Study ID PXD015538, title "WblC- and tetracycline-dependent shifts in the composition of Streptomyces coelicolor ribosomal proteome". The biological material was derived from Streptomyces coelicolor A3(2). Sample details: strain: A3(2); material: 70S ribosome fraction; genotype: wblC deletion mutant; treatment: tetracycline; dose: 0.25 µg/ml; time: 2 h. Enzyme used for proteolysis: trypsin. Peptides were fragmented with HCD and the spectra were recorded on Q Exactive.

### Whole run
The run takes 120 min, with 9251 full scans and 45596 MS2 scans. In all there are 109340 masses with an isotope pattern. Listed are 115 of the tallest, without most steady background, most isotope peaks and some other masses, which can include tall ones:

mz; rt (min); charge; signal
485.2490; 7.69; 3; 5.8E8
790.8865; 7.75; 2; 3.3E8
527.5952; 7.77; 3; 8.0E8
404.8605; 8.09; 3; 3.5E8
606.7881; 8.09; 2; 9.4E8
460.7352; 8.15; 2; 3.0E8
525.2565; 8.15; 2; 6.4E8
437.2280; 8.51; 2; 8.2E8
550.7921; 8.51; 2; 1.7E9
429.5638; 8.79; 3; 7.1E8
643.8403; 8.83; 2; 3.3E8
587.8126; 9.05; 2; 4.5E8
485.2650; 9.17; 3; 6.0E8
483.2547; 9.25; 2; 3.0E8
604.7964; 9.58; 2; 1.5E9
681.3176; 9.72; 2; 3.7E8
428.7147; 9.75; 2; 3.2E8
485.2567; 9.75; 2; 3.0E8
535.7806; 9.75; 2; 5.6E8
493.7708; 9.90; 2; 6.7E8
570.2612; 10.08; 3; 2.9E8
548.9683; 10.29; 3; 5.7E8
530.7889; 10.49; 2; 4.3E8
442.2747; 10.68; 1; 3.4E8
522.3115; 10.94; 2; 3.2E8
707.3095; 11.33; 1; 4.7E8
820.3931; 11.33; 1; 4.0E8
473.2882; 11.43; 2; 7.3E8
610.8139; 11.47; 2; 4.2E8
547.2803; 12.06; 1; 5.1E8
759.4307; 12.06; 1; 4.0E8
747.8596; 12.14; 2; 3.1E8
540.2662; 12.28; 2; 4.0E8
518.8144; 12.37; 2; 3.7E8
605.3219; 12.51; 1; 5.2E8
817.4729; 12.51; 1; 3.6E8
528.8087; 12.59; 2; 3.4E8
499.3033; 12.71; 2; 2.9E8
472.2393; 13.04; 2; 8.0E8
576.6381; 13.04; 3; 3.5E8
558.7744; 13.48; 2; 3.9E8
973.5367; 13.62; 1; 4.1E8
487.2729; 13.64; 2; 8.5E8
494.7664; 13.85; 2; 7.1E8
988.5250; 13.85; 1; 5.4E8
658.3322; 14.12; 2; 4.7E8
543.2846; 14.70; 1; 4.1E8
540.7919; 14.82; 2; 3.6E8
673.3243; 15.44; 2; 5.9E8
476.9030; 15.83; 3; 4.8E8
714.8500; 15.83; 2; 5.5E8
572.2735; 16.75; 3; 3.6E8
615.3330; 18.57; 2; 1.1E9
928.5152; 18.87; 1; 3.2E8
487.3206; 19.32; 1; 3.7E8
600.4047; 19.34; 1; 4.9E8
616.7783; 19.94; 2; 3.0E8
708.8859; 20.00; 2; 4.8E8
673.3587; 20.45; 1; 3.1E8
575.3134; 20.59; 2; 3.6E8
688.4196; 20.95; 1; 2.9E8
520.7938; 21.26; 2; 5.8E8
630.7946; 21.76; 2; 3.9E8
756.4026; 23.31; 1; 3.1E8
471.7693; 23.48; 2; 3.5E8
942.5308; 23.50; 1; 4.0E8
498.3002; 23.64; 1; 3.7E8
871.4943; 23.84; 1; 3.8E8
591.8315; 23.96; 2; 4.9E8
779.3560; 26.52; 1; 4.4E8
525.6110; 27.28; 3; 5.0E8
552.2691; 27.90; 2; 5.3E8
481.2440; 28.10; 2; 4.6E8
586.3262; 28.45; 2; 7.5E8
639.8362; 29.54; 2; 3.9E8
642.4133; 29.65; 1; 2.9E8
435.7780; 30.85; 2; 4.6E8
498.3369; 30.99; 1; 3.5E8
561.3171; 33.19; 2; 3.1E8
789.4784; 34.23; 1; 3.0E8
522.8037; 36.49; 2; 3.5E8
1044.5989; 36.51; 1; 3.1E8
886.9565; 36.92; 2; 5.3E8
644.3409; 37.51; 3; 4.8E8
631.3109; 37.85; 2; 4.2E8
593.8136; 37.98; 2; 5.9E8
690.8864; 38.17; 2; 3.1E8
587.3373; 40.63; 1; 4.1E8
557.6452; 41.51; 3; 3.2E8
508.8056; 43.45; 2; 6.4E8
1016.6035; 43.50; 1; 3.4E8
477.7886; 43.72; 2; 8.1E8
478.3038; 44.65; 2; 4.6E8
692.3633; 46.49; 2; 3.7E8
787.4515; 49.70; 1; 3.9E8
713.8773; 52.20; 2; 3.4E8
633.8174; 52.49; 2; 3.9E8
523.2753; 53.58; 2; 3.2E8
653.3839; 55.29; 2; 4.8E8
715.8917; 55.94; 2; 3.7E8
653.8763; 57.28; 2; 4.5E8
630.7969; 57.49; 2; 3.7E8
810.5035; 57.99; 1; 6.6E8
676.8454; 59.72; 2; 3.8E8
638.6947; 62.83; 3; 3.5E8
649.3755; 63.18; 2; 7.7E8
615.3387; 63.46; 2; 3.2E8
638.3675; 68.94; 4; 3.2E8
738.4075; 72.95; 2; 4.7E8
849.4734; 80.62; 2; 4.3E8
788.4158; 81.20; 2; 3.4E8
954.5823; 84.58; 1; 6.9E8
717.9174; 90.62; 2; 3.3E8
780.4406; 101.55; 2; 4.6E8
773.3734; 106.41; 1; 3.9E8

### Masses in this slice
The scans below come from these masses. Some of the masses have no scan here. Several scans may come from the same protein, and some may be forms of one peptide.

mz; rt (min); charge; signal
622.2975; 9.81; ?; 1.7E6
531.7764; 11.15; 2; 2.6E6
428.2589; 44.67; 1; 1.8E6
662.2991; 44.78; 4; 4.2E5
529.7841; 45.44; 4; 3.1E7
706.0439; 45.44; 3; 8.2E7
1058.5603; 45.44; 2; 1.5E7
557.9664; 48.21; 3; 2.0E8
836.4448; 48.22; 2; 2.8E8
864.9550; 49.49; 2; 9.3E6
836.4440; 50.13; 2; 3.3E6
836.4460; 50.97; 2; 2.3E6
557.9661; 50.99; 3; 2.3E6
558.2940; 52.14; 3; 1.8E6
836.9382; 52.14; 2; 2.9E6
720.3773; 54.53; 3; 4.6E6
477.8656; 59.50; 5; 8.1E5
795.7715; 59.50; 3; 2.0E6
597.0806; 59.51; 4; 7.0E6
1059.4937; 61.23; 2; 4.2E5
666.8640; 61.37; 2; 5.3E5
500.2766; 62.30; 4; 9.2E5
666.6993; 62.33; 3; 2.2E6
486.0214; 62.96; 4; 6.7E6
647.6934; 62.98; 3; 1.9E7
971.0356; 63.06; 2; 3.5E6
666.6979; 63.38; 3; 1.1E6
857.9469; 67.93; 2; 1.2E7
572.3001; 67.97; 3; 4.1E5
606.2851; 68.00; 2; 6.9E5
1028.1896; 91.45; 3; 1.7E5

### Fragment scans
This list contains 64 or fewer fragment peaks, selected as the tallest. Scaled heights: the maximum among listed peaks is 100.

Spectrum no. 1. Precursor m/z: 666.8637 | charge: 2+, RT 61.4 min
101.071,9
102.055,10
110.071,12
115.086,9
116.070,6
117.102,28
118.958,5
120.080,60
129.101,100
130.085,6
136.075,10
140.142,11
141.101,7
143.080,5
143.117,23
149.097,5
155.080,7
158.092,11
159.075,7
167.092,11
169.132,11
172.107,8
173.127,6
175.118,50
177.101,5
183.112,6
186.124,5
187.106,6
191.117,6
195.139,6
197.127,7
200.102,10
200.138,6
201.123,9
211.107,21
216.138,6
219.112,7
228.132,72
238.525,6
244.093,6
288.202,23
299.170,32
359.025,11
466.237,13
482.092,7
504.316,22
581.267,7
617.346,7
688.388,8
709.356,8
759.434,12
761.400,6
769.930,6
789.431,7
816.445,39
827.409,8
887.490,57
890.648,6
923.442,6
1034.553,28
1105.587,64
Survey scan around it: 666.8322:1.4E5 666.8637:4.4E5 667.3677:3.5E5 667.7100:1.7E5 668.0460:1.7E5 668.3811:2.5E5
ID: VQAFAGAASLELR [very strong, 99%]
Labelled peaks: 101.071 Imm-Q | 102.055 Imm-E | 115.086 internal AA-CO | 120.080 Imm-F | 143.080 internal AA | 158.092 y1-NH3+ | 159.075 internal AS | 172.107 internal QA-CO | 173.127 internal SL-CO | 175.118 y1+ | 183.112 internal SL-H2O | 191.117 internal AF-CO | 200.102 internal QA | 200.138 a2+ | 201.123 internal SL | 211.107 b2-NH3+ | 219.112 internal AF | 228.132 b2+ | 288.202 y2+ | 299.170 b3+ | 617.346 y5+ | 688.388 y6+ | 759.434 y7+ | 816.445 y8+ | 887.490 y9+ | 1034.553 y10+ | 1105.587 y11+

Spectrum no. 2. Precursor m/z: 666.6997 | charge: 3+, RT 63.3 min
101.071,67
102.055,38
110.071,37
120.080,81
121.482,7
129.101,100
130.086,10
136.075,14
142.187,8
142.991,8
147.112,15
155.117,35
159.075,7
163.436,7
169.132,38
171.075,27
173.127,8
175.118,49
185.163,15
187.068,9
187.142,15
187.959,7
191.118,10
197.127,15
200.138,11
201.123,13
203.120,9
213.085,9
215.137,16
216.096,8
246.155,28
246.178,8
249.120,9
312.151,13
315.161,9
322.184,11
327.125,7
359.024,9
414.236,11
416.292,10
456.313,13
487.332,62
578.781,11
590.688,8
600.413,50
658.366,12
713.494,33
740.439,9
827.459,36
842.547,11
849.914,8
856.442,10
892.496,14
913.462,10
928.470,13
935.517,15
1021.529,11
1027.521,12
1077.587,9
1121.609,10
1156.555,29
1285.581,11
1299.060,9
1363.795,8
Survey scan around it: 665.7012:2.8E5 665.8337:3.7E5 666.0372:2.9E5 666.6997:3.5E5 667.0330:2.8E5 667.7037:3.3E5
ID: [Carbamidomethyl]-ASELRELGNEELLAKLR [weak, 60%]
Labelled peaks: 101.071 a1+ | 102.055 Imm-E | 175.118 y1+ | 200.138 y3-NH3++ | 216.096 b2+ | 327.125 b3-H2O+ | 416.292 y3+ | 487.332 y4+ | 578.781 b10++ | 600.413 y5+ | 713.494 y6+ | 842.547 y7+ | 856.442 b7+ | 913.462 b8+ | 935.517 y16++ | 1027.521 b9+ | 1156.555 b10+ | 1285.581 b11+

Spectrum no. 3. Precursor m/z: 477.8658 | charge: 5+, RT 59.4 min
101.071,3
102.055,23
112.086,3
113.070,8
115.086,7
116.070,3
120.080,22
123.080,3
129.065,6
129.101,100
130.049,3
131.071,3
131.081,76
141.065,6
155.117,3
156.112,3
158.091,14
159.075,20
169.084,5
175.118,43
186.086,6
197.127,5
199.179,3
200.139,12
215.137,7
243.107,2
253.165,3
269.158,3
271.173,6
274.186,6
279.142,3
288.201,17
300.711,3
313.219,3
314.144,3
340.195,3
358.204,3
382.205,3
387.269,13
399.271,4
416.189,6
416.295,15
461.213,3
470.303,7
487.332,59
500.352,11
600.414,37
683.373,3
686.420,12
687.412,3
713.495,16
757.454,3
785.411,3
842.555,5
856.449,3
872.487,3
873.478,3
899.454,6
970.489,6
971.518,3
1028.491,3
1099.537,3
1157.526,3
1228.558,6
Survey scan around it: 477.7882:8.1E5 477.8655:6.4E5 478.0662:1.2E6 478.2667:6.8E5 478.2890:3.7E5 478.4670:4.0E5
ID: SAGTKASELRELGNEELLAKLR [strong, 90%]
Labelled peaks: 101.071 internal AG-CO | 102.055 Imm-E | 112.086 Imm-R-NH3 | 129.065 internal AG | 131.081 a2+ | 141.065 b2-H2O+ | 158.091 y1-NH3+ | 159.075 b2+ | 175.118 y1+ | 200.139 y3-NH3++ | 271.173 y2-NH3+ | 288.201 y2+ | 300.711 y5++ | 313.219 internal LAK | 358.204 internal AGTK | 399.271 y3-NH3+ | 416.295 y3+ | 470.303 y4-NH3+ | 487.332 y4+ | 600.414 y5+ | 713.495 y6+

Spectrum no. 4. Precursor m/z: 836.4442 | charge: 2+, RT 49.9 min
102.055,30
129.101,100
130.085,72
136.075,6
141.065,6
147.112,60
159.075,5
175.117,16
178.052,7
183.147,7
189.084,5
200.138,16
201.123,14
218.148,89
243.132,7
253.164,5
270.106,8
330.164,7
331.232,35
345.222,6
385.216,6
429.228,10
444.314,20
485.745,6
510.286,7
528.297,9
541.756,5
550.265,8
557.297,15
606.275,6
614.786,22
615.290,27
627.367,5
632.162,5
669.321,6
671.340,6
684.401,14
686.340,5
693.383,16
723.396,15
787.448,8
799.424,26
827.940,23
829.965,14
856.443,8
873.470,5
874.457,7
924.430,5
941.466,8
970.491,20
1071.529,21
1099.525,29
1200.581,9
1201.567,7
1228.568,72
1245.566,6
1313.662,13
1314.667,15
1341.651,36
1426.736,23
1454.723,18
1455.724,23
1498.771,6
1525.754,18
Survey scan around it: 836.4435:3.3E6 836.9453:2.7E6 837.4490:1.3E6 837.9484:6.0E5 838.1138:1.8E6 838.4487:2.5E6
ID: ASELRELGNEELLAK [very strong, 99%]
Labelled peaks: 102.055 Imm-E | 129.101 y1-H2O+ | 130.085 y1-NH3+ | 141.065 b2-H2O+ | 147.112 y1+ | 159.075 b2+ | 200.138 y2-H2O+ | 201.123 y2-NH3+ | 218.148 y2+ | 243.132 internal EL | 270.106 b3-H2O+ | 330.164 internal SEL | 331.232 y3+ | 444.314 y4+ | 485.745 b9++ | 541.756 b10-NH3++ | 550.265 b10++ | 557.297 b5+ | 606.275 b11-NH3++ | 614.786 b11++ | 615.290 b11++ iso1 | 669.321 b6-NH3+ | 671.340 b12++ | 686.340 b6+ | 799.424 b7+ | 827.940 precursor-NH3++ | 856.443 b8+ | 873.470 y8+ | 970.491 b9+ | 1071.529 a10+ | 1099.525 b10+ | 1200.581 a11+ | 1228.568 b11+ | 1313.662 a12+ | 1314.667 a12+ iso1 | 1341.651 b12+ | 1426.736 a13+ | 1454.723 b13+ | 1455.724 b13+ iso1 | 1525.754 b14+

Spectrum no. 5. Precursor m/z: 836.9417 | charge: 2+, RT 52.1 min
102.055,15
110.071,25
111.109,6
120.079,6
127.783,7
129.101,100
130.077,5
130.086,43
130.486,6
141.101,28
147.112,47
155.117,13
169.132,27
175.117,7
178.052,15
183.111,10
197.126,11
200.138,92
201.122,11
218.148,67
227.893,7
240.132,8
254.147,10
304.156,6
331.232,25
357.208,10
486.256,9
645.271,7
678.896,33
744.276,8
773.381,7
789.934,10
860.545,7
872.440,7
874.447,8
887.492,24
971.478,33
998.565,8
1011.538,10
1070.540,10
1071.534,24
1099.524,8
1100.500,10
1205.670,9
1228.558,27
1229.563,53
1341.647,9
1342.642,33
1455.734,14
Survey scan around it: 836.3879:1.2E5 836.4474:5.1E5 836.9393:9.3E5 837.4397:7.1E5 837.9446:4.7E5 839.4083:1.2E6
Compared with scan 4, the neutral mass is about 0.99 Da heavier. Shared peaks include that scan's y1+, y2+ and y3+. Moved by the same mass: scan 4's b9+ to 971.478, b10+ to 1100.500, b11+ to 1229.563, b12+ to 1342.642, b13+ to 1455.734.
ID: ASELRELGN[Deamidated]EELLAK [strong, 90%]
Labelled peaks: 102.055 Imm-E | 129.101 y1-H2O+ | 130.086 y1-NH3+ | 147.112 y1+ | 200.138 y2-H2O+ | 201.122 y2-NH3+ | 218.148 y2+ | 331.232 y3+ | 874.447 y8+ | 971.478 b9+ | 1100.500 b10+ | 1229.563 b11+ | 1342.642 b12+ | 1455.734 b13+

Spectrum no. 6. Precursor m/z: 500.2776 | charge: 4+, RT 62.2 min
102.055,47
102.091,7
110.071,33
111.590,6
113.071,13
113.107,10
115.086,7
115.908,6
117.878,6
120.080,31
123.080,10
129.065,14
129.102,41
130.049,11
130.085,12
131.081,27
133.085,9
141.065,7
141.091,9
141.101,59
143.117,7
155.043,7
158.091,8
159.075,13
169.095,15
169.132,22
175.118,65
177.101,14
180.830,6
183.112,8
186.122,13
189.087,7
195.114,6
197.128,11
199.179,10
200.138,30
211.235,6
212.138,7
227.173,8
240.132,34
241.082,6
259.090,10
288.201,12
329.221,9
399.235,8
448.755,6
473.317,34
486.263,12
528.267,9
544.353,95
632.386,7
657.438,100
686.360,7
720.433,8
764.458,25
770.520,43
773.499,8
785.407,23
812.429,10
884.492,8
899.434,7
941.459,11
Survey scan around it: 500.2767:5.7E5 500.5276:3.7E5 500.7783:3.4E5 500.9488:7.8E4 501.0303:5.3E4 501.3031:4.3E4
Relative to scan 4, the neutral mass is about 326.21 Da heavier. Shared peaks include scan 4's b2+. Moved by the same mass: scan 4's y1+ to 473.317 (y3+ here), y2+ to 544.353 (y4+ here), y3+ to 657.438 (y5+ here), y4+ to 770.520 (y6+ here).
ID: ASELRELGNEELLAK[Carbamidomethyl]LR [strong, 90%]
Labelled peaks: 102.055 Imm-E | 131.081 a2+ | 141.065 b2-H2O+ | 158.091 y1-NH3+ | 159.075 b2+ | 175.118 y1+ | 288.201 y2+ | 329.221 y5++ | 399.235 internal ELR | 473.317 y3+ | 486.263 internal SELR | 544.353 y4+ | 657.438 y5+ | 770.520 y6+

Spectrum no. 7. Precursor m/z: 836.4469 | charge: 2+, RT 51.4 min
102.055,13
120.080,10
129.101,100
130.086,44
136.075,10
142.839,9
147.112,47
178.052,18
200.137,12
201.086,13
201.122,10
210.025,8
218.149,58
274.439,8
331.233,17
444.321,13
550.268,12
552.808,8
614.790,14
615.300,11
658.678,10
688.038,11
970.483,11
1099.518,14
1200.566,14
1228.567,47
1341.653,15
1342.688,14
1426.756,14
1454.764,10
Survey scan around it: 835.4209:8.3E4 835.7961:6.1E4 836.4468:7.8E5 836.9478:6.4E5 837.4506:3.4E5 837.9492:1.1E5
The same precursor as scan 4, but 2 min later. Recurring here: that scan's b10++, b11+, b11++, b12+, y1+, y2+, y3+ and y4+.
ID: ASELRELGNEELLAK [strong, 90%]
Labelled peaks: 102.055 Imm-E | 129.101 y1-H2O+ | 130.086 y1-NH3+ | 147.112 y1+ | 200.137 y2-H2O+ | 201.122 y2-NH3+ | 218.149 y2+ | 331.233 y3+ | 444.321 y4+ | 550.268 b10++ | 614.790 b11++ | 970.483 b9+ | 1099.518 b10+ | 1228.567 b11+ | 1341.653 b12+ | 1454.764 b13+

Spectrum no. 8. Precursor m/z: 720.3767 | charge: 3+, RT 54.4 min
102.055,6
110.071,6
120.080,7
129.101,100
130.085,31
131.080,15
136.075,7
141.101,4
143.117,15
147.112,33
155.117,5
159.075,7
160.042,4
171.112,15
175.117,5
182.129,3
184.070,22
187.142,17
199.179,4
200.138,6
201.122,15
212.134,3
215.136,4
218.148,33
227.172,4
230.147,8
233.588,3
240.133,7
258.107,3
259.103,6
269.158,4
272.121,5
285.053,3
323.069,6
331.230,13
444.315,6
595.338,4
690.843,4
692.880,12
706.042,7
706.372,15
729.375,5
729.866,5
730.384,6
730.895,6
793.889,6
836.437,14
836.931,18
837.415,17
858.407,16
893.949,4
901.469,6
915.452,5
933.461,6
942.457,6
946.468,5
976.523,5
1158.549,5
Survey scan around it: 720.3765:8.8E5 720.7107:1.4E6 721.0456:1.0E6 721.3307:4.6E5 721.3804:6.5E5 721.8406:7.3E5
ID: [Carbamyl]-SAGTKASELRELGNEELLAK [weak, 40%]
Labelled peaks: 102.055 Imm-E | 129.101 y1-H2O+ | 130.085 y1-NH3+ | 147.112 y1+ | 184.070 b2-H2O+ | 200.138 y2-H2O+ | 201.122 y2-NH3+ | 218.148 y2+ | 259.103 b3+ | 331.230 y3+ | 444.315 y4+ | 692.880 y12++ | 729.375 b14++ | 793.889 b15++ | 836.437 y15++ | 836.931 y15++ iso1 | 858.407 b16++

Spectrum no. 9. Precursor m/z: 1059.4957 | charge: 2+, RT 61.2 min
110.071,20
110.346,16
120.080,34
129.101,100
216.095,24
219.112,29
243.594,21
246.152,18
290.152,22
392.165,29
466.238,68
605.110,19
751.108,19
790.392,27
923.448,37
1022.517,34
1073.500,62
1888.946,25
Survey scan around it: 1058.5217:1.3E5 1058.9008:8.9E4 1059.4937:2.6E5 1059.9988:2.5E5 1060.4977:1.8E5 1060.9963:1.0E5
ID: AFASLADSPNAPADVIADC[Carbamidomethyl]GR [strong, 90%]
Labelled peaks: 120.080 Imm-F | 219.112 b2+ | 290.152 b3+ | 392.165 y3+ | 790.392 y7+ | 1073.500 y10+

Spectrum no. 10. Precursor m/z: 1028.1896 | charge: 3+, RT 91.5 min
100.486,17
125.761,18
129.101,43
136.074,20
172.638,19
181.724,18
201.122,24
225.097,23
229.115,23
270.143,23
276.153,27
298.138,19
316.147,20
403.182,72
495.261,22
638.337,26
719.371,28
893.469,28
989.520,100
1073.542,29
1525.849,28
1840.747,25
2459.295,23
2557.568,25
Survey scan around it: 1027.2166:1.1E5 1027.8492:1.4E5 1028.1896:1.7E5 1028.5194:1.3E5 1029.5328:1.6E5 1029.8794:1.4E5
ID: no reliable match

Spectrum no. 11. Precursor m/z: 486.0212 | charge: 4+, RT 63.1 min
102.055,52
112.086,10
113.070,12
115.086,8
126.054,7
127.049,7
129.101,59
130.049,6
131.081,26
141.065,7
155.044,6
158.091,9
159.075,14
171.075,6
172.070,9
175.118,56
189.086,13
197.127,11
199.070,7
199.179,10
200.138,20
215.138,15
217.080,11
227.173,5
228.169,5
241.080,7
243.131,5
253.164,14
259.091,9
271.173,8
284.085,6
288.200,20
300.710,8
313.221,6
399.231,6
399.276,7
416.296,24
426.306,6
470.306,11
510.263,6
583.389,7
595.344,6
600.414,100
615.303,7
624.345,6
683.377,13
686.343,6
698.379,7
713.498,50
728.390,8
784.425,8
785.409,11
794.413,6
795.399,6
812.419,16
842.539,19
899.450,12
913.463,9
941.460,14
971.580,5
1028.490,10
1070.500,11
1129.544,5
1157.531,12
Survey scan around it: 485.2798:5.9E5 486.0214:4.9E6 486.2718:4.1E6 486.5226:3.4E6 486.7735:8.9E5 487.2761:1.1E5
Against scan 6, the neutral mass is about 57.03 Da lighter. Recurring here: that scan's b2+, y1+ and y2+. Shifted by that mass, divided by the ion's charge: scan 6's y3+ to 416.296, y5+ to 600.414, y5++ to 300.710, y6+ to 713.498.
ID: ASELRELGNEELLAKLR [very strong, 99%]
Labelled peaks: 102.055 Imm-E | 112.086 Imm-R-NH3 | 131.081 a2+ | 141.065 b2-H2O+ | 158.091 y1-NH3+ | 159.075 b2+ | 172.070 internal GN | 175.118 y1+ | 189.086 internal SE-CO | 199.070 internal SE-H2O | 199.179 internal LL-CO | 200.138 y3-NH3++ | 215.138 internal EL-CO | 217.080 internal SE | 227.173 internal LL | 241.080 internal EE-H2O | 243.131 internal EL | 259.091 internal EE | 271.173 y2-NH3+ | 288.200 y2+ | 300.710 y5++ | 313.221 internal LAK | 399.231 internal ELR | 416.296 y3+ | 426.306 internal LLAK | 470.306 y4-NH3+ | 583.389 y5-NH3+ | 600.414 y5+ | 686.343 b6+ | 713.498 y6+ | 842.539 y7+ | 971.580 y8+

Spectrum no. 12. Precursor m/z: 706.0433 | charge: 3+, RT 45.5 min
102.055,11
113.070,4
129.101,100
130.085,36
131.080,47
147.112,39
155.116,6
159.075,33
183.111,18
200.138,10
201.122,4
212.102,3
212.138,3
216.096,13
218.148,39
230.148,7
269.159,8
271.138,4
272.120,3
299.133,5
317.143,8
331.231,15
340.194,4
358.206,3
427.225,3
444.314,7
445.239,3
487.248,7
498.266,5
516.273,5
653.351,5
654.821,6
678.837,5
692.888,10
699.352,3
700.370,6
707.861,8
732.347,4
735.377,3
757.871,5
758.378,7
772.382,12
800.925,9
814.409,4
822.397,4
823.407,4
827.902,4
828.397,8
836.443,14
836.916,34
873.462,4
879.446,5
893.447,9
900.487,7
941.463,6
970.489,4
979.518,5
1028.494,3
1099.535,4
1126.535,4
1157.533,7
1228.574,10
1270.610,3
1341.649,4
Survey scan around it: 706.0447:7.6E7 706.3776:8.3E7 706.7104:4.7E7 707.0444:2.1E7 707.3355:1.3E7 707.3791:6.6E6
Relative to scan 3, the neutral mass is about 269.18 Da lighter. The peaks in common include that scan's b2+. Moved by the same mass: scan 3's y3+ to 147.112 (y1+ here), y4+ to 218.148 (y2+ here), y5+ to 331.231 (y3+ here), y6+ to 444.314 (y4+ here).
ID: SAGTKASELRELGNEELLAK [very strong, 99%]
Labelled peaks: 102.055 Imm-E | 129.101 y1-H2O+ | 130.085 y1-NH3+ | 131.080 a2+ | 147.112 y1+ | 159.075 b2+ | 200.138 y2-H2O+ | 201.122 y2-NH3+ | 212.138 internal TK-H2O | 216.096 b3+ | 218.148 y2+ | 230.148 internal TK | 299.133 b4-H2O+ | 317.143 b4+ | 331.231 y3+ | 358.206 internal AGTK | 427.225 b5-H2O+ | 444.314 y4+ | 445.239 b5+ | 498.266 b6-H2O+ | 516.273 b6+ | 653.351 y18+++ | 692.888 y12++ | 699.352 b14-NH3++ | 700.370 precursor-NH3+++ | 707.861 b14++ | 732.347 b8+ | 772.382 b15++ | 800.925 y14++ | 827.902 b16-H2O++ | 828.397 b9-NH3+ | 836.443 y15++ | 873.462 y8+ | 893.447 b17++ | 900.487 y16++ | 979.518 y18++

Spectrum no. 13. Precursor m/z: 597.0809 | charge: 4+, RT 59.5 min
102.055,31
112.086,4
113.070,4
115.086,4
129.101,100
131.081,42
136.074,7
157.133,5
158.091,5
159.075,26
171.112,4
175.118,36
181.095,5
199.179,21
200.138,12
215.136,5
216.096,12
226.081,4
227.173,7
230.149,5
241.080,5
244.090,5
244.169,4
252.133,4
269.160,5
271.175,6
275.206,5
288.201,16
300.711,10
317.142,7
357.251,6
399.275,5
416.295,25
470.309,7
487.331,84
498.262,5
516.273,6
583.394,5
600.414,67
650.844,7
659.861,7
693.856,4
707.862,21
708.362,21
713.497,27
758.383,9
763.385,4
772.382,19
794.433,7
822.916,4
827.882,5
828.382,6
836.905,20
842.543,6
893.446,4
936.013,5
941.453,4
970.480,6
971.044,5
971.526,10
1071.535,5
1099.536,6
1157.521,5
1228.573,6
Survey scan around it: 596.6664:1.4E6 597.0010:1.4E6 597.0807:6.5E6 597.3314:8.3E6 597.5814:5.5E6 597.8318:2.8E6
Same neutral mass as scan 3, in a different charge state and at about the same time. Recurring here: that scan's b2+, y1+, y2+, y3+, y4+, y5+, y5++ and y6+.
ID: SAGTKASELRELGNEELLAKLR [very strong, 99%]
Labelled peaks: 102.055 Imm-E | 112.086 Imm-R-NH3 | 131.081 a2+ | 158.091 y1-NH3+ | 159.075 b2+ | 171.112 internal LG | 175.118 y1+ | 199.179 internal LL-CO | 200.138 y3-NH3++ | 216.096 b3+ | 226.081 internal NE-H2O | 227.173 internal LL | 230.149 internal TK | 244.090 internal NE | 244.169 y4++ | 271.175 y2-NH3+ | 288.201 y2+ | 300.711 y5++ | 317.142 b4+ | 357.251 y6++ | 416.295 y3+ | 470.309 y4-NH3+ | 487.331 y4+ | 498.262 b6-H2O+ | 516.273 b6+ | 600.414 y5+ | 650.844 b13++ | 707.862 b14++ | 708.362 b14++ iso1 | 713.497 y6+ | 772.382 b15++ | 836.905 b16++ | 842.543 y7+ | 893.446 b17++

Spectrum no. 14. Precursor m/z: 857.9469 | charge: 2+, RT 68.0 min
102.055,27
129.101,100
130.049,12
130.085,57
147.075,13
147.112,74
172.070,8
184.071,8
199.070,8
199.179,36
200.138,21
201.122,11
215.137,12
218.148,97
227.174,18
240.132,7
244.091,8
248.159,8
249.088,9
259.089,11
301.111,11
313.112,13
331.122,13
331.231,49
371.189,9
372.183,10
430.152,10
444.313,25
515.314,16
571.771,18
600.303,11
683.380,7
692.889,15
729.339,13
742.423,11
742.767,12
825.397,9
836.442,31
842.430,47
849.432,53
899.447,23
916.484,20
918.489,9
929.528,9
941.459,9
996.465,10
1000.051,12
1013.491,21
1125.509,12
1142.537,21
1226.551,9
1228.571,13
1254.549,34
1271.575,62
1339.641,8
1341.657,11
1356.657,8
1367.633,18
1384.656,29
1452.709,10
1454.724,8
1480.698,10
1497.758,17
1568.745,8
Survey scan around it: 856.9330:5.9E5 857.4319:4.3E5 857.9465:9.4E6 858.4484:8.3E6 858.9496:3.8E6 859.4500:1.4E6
Relative to scan 7, this peptide measures about 43.00 Da heavier. Recurring here: that scan's y1+, y2+, y3+ and y4+. Shifted by that mass, divided by the ion's charge: scan 7's b9+ to 1013.491, b10+ to 1142.537, b10++ to 571.771, b11+ to 1271.575, b12+ to 1384.656.
ID: [Carbamyl]-ASELRELGNEELLAK [strong, 85%]
Labelled peaks: 102.055 Imm-E | 129.101 y1-H2O+ | 130.085 y1-NH3+ | 147.112 y1+ | 172.070 internal GN | 184.071 b2-H2O+ | 199.179 internal LL-CO | 200.138 y2-H2O+ | 201.122 y2-NH3+ | 218.148 y2+ | 227.174 internal LL | 244.091 internal NE | 259.089 internal EE | 301.111 internal GNE | 313.112 b3-H2O+ | 331.122 b3+ | 331.231 y3+ | 430.152 internal GNEE | 444.313 y4+ | 571.771 b10++ | 600.303 b5+ | 692.889 y12++ | 729.339 b6+ | 825.397 b7-NH3+ | 842.430 b7+ | 849.432 precursor-NH3++ | 899.447 b8+ | 996.465 b9-NH3+ | 1013.491 b9+ | 1125.509 b10-NH3+ | 1142.537 b10+ | 1254.549 b11-NH3+ | 1271.575 b11+ | 1356.657 a12+ | 1367.633 b12-NH3+ | 1384.656 b12+ | 1497.758 b13+

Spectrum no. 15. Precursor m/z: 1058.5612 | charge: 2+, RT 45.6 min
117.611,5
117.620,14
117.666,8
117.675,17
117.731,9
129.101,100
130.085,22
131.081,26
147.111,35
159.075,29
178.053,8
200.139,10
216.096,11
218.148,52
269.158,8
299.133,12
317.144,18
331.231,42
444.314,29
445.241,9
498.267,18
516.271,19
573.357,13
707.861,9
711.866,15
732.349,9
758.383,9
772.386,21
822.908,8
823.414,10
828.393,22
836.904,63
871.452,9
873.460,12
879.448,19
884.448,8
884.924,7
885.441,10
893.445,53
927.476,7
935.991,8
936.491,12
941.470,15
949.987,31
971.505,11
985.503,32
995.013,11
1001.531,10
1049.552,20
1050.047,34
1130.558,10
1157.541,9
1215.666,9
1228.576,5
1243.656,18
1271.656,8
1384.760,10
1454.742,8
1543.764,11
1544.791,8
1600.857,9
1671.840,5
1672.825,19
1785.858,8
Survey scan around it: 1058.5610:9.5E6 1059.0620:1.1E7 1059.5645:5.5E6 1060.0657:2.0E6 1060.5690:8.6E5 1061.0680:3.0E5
The same neutral mass as scan 12, at another charge and at about the same time. The peaks in common include scan 12's b14++, b15++, b17++, y1+, y2+, y3+, y4+ and y8+.
ID: SAGTKASELRELGNEELLAK [very strong, 99%]
Labelled peaks: 129.101 y1-H2O+ | 130.085 y1-NH3+ | 131.081 a2+ | 147.111 y1+ | 159.075 b2+ | 200.139 y2-H2O+ | 216.096 b3+ | 218.148 y2+ | 299.133 b4-H2O+ | 317.144 b4+ | 331.231 y3+ | 444.314 y4+ | 445.241 b5+ | 498.267 b6-H2O+ | 516.271 b6+ | 573.357 y5+ | 707.861 b14++ | 732.349 b8+ | 772.386 b15++ | 828.393 b9-NH3+ | 836.904 b16++ | 873.460 y8+ | 884.448 b17-H2O++ | 884.924 b17-NH3++ | 893.445 b17++ | 941.470 b18-NH3++ | 949.987 b18++ | 985.503 b19++ | 1001.531 b10+ | 1049.552 precursor-H2O++ | 1050.047 precursor-NH3++ | 1130.558 b11+ | 1215.666 a12+ | 1243.656 b12+ | 1384.760 y12+ | 1543.764 b15+ | 1600.857 y14+

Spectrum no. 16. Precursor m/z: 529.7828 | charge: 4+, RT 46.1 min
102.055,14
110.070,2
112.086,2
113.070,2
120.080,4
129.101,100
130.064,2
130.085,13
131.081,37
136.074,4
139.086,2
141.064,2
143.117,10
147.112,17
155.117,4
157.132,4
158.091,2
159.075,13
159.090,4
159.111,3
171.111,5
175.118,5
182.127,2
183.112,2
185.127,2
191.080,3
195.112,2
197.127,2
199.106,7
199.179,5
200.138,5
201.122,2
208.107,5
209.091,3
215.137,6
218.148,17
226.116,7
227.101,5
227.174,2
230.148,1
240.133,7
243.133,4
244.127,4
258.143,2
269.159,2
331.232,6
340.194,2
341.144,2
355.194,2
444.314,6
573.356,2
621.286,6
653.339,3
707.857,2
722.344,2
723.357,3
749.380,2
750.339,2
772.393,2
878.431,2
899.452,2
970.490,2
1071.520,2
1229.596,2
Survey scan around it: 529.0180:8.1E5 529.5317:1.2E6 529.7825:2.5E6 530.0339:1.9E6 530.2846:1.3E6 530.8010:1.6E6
The same neutral mass as scan 15, at another charge. The peaks in common include scan 15's b2+, b14++, y1+, y2+, y3+, y4+ and y5+.
ID: SAGTKASELRELGNEELLAK [strong, 90%]
Labelled peaks: 102.055 Imm-E | 112.086 Imm-R-NH3 | 129.101 y1-H2O+ | 130.085 y1-NH3+ | 131.081 a2+ | 141.064 b2-H2O+ | 147.112 y1+ | 159.075 b2+ | 200.138 y2-H2O+ | 201.122 y2-NH3+ | 218.148 y2+ | 331.232 y3+ | 444.314 y4+ | 573.356 y5+ | 707.857 b14++

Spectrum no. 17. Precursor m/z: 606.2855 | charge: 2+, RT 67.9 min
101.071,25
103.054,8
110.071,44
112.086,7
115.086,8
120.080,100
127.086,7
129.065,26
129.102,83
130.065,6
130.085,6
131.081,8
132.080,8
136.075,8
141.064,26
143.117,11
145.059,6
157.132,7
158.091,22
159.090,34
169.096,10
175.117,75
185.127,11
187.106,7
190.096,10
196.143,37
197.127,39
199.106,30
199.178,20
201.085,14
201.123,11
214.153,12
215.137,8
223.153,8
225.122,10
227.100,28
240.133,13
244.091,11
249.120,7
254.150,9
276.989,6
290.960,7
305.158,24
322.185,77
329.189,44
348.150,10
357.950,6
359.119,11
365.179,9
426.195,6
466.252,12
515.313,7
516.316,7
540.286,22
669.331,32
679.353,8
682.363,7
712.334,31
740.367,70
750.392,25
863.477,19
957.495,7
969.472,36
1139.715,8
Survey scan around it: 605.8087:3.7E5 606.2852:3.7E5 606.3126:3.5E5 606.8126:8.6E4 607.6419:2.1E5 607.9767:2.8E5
ID: AGDDLAEFAFR [very strong, 99%]
Labelled peaks: 101.071 a2+ | 112.086 Imm-R-NH3 | 120.080 Imm-F | 129.065 b2+ | 158.091 y1-NH3+ | 175.117 y1+ | 244.091 b3+ | 305.158 y2-NH3+ | 322.185 y2+ | 348.150 internal AEF | 359.119 b4+ | 540.286 y4+ | 669.331 y5+ | 740.367 y6+

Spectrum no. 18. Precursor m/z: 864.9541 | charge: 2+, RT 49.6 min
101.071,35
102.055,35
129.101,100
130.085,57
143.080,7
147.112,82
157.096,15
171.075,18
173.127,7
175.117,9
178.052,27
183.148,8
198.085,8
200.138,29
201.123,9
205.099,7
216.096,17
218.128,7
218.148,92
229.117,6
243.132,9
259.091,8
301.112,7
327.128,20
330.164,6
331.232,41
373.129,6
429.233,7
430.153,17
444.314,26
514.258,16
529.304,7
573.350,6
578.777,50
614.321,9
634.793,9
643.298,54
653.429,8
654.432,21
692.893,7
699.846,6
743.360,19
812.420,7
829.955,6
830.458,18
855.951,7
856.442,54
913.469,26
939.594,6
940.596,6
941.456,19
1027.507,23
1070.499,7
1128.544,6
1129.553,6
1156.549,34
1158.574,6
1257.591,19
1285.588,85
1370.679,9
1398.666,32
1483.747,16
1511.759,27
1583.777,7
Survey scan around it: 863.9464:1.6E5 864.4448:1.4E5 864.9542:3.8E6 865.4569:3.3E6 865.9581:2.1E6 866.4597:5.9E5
Against scan 7, the neutral mass is about 57.01 Da heavier. The peaks in common include scan 7's y1+, y2+, y3+ and y4+. Shifted by that mass, divided by the ion's charge: scan 7's b9+ to 1027.507, b10+ to 1156.549, b10++ to 578.777, b11+ to 1285.588, b11++ to 643.298.
ID: [Carbamidomethyl]-ASELRELGNEELLAK [weak, 55%]
Labelled peaks: 101.071 a1+ | 102.055 Imm-E | 129.101 y1-H2O+ | 130.085 y1-NH3+ | 147.112 y1+ | 198.085 b2-H2O+ | 200.138 y2-H2O+ | 201.123 y2-NH3+ | 216.096 b2+ | 218.148 y2+ | 243.132 internal EL | 259.091 internal EE | 301.112 internal GNE | 327.128 b3-H2O+ | 330.164 internal SEL | 331.232 y3+ | 373.129 internal NEE | 430.153 internal GNEE | 444.314 y4+ | 514.258 b9++ | 573.350 y5+ | 578.777 b10++ | 614.321 b5+ | 634.793 b11-NH3++ | 643.298 b11++ | 692.893 y12++ | 699.846 b12++ | 743.360 b6+ | 855.951 precursor-H2O++ | 856.442 b7+ | 913.469 b8+ | 1027.507 b9+ | 1156.549 b10+ | 1257.591 a11+ | 1285.588 b11+ | 1370.679 a12+ | 1398.666 b12+ | 1511.759 b13+

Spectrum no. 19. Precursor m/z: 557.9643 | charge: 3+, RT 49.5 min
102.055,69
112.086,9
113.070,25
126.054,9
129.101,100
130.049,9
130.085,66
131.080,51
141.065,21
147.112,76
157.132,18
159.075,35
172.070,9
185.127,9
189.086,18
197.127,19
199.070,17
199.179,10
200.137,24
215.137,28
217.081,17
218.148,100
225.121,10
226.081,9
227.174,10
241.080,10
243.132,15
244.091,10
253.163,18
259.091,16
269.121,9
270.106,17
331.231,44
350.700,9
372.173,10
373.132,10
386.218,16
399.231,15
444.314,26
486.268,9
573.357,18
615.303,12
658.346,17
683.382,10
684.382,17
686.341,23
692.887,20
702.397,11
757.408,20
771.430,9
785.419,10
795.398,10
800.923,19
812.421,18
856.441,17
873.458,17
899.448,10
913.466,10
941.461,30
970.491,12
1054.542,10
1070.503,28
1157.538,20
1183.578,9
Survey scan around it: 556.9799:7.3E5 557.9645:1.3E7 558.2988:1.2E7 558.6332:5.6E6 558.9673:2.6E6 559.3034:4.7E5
Same neutral mass as scan 4, at another charge and at about the same time. Recurring here: scan 4's b6+, b8+, b9+, y1+, y2+, y3+, y4+ and y8+.
ID: ASELRELGNEELLAK [very strong, 99%]
Labelled peaks: 102.055 Imm-E | 112.086 Imm-R-NH3 | 129.101 y1-H2O+ | 130.085 y1-NH3+ | 131.080 a2+ | 141.065 b2-H2O+ | 147.112 y1+ | 157.132 internal LA-CO | 159.075 b2+ | 172.070 internal GN | 185.127 internal LA | 189.086 internal SE-CO | 199.070 internal SE-H2O | 199.179 internal LL-CO | 200.137 y2-H2O+ | 215.137 internal EL-CO | 217.081 internal SE | 218.148 y2+ | 225.121 internal EL-H2O | 226.081 internal NE-H2O | 227.174 internal LL | 241.080 internal EE-H2O | 243.132 internal EL | 244.091 internal NE | 259.091 internal EE | 270.106 b3-H2O+ | 331.231 y3+ | 372.173 internal EEL | 373.132 internal NEE | 399.231 internal ELR | 444.314 y4+ | 573.357 y5+ | 658.346 a6+ | 684.382 y6-H2O+ | 686.341 b6+ | 692.887 y12++ | 702.397 y6+ | 757.408 y13++ | 800.923 y14++ | 856.441 b8+ | 873.458 y8+ | 970.491 b9+

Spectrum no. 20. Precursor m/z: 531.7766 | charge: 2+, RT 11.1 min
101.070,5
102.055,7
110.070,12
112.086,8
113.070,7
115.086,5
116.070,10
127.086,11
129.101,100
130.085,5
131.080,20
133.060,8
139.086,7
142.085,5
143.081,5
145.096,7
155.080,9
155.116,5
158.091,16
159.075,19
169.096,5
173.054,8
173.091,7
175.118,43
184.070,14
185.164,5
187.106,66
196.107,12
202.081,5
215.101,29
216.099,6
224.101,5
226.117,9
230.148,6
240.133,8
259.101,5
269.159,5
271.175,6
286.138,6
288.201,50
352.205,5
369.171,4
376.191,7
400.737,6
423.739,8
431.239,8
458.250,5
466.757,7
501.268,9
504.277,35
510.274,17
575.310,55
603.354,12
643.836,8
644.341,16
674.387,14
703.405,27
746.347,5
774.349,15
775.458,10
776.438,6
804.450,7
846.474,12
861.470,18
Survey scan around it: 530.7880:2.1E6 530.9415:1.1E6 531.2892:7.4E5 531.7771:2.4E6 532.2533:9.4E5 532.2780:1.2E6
ID: [Carbamyl]-SAGTKASELR [strong, 90%]
Labelled peaks: 102.055 Imm-E | 112.086 Imm-R-NH3 | 158.091 y1-NH3+ | 175.118 y1+ | 184.070 b2-H2O+ | 202.081 b2+ | 259.101 b3+ | 271.175 y2-NH3+ | 288.201 y2+ | 352.205 y6++ | 431.239 y8++ | 466.757 y9++ | 504.277 y4+ | 575.310 y5+ | 703.405 y6+ | 804.450 y7+ | 861.470 y8+

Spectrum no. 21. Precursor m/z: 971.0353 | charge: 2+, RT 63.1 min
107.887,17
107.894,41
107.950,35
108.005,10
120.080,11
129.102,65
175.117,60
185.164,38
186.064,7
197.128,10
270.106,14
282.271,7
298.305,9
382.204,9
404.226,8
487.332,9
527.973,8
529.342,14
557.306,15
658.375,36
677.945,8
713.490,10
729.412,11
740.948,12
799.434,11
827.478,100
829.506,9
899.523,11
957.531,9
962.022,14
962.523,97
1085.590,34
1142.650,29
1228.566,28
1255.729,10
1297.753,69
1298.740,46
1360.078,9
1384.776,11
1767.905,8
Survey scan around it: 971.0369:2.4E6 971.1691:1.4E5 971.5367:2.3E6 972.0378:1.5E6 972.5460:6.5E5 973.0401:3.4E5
Against scan 6, this peptide measures about 57.03 Da lighter. Shared peaks include scan 6's y1+. Moved by the same mass: that scan's y4+ to 487.332, y6+ to 713.490.
ID: ASELRELGNEELLAKLR [strong, 90%]
Labelled peaks: 175.117 y1+ | 270.106 b3-H2O+ | 487.332 y4+ | 557.306 b5+ | 713.490 y6+ | 799.434 b7+ | 827.478 y14++ | 962.022 precursor-H2O++ | 962.523 precursor-NH3++ | 1142.650 y10+ | 1228.566 b11+ | 1255.729 y11+ | 1384.776 y12+

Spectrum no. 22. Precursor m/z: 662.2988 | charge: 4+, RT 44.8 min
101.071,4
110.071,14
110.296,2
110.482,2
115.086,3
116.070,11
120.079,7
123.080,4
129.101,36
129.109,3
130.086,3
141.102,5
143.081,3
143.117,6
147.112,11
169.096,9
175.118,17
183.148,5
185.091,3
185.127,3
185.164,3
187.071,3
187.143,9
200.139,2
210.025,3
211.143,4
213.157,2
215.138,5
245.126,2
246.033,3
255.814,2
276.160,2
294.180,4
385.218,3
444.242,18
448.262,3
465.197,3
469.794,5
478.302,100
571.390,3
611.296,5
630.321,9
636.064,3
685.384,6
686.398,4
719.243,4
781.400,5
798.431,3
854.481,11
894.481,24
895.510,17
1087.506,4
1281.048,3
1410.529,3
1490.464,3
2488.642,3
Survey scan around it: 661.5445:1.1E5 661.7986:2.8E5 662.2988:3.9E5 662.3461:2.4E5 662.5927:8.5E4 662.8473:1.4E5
ID: none found

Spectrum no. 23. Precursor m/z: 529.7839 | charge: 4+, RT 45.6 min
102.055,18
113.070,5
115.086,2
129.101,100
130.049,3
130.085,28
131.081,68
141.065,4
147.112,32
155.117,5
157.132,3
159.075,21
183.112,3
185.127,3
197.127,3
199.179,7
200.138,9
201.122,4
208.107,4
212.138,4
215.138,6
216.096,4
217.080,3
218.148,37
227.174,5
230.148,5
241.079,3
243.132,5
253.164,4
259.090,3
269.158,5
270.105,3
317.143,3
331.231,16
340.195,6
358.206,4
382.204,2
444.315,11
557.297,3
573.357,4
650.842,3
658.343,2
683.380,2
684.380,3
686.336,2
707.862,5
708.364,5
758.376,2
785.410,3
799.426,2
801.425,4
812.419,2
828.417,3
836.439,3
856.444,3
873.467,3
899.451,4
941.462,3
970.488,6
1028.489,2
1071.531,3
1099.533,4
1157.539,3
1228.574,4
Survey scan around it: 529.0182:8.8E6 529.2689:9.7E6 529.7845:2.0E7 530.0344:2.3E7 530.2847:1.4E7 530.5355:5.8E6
The same neutral mass as scan 15, at another charge and at about the same time. Shared peaks include that scan's b4+, b14++, y1+, y2+, y3+, y4+, y5+ and y8+.
ID: SAGTKASELRELGNEELLAK [very strong, 99%]
Labelled peaks: 102.055 Imm-E | 129.101 y1-H2O+ | 130.085 y1-NH3+ | 131.081 a2+ | 141.065 b2-H2O+ | 147.112 y1+ | 157.132 internal LA-CO | 159.075 b2+ | 185.127 internal LA | 199.179 internal LL-CO | 200.138 y2-H2O+ | 201.122 y2-NH3+ | 212.138 internal TK-H2O | 215.138 internal EL-CO | 216.096 b3+ | 217.080 internal SE | 218.148 y2+ | 227.174 internal LL | 230.148 internal TK | 241.079 internal EE-H2O | 243.132 internal EL | 259.090 internal EE | 317.143 b4+ | 331.231 y3+ | 358.206 internal AGTK | 444.315 y4+ | 573.357 y5+ | 650.842 b13++ | 707.862 b14++ | 708.364 b14++ iso1 | 836.439 y15++ | 873.467 y8+

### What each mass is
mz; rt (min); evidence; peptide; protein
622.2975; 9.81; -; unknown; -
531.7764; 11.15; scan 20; [Carbamyl]-SAGTKASELR; rpmC
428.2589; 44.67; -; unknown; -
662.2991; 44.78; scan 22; unknown; -
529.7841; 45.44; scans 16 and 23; SAGTKASELRELGNEELLAK; rpmC
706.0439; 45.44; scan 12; SAGTKASELRELGNEELLAK; rpmC
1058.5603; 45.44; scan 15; SAGTKASELRELGNEELLAK; rpmC
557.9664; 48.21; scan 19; ASELRELGNEELLAK; rpmC
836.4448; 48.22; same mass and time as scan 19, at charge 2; ASELRELGNEELLAK; rpmC
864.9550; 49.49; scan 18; [Carbamidomethyl]-ASELRELGNEELLAK (uncertain); rpmC, if the peptide is right
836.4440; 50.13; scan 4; ASELRELGNEELLAK; rpmC
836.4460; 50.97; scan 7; ASELRELGNEELLAK; rpmC
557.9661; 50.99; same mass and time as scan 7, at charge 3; ASELRELGNEELLAK; rpmC
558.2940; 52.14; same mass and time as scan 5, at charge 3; ASELRELGN[Deamidated]EELLAK; rpmC
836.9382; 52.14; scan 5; ASELRELGN[Deamidated]EELLAK; rpmC
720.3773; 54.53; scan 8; [Carbamyl]-SAGTKASELRELGNEELLAK (only a guess); rpmC, if the peptide is right
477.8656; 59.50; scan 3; SAGTKASELRELGNEELLAKLR; rpmC
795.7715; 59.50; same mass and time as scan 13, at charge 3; SAGTKASELRELGNEELLAKLR; rpmC
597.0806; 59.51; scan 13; SAGTKASELRELGNEELLAKLR; rpmC
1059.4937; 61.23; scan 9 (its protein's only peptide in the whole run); AFASLADSPNAPADVIADC[Carbamidomethyl]GR; Uncharacterized protein (Q9L0R9) (rests on one peptide)
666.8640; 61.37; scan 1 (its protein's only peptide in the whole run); VQAFAGAASLELR; Membrane protein (Q9EWF8) (rests on one peptide)
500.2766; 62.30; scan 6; ASELRELGNEELLAK[Carbamidomethyl]LR; rpmC
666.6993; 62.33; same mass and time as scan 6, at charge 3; ASELRELGNEELLAK[Carbamidomethyl]LR; rpmC
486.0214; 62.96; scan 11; ASELRELGNEELLAKLR; rpmC
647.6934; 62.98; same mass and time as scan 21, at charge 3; ASELRELGNEELLAKLR; rpmC
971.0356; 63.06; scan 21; ASELRELGNEELLAKLR; rpmC
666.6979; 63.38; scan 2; [Carbamidomethyl]-ASELRELGNEELLAKLR (uncertain); rpmC, if the peptide is right
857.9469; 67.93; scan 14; [Carbamyl]-ASELRELGNEELLAK; rpmC
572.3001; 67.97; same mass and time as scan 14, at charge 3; [Carbamyl]-ASELRELGNEELLAK; rpmC
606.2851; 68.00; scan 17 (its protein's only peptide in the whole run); AGDDLAEFAFR; Membrane protein (O86777) (rests on one peptide)
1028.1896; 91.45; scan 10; unknown; -

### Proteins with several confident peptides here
- Scans 3, 4, 5, 6, 7, 11, 12, 13, 14, 15, 16, 19, 20, 21 and 23: 5 peptides of Large ribosomal subunit protein uL29 (rpmC, Q9L0D2). These scans cover residues 2-23 of its 74 residues. Scans 2, 8 and 18 may belong here too.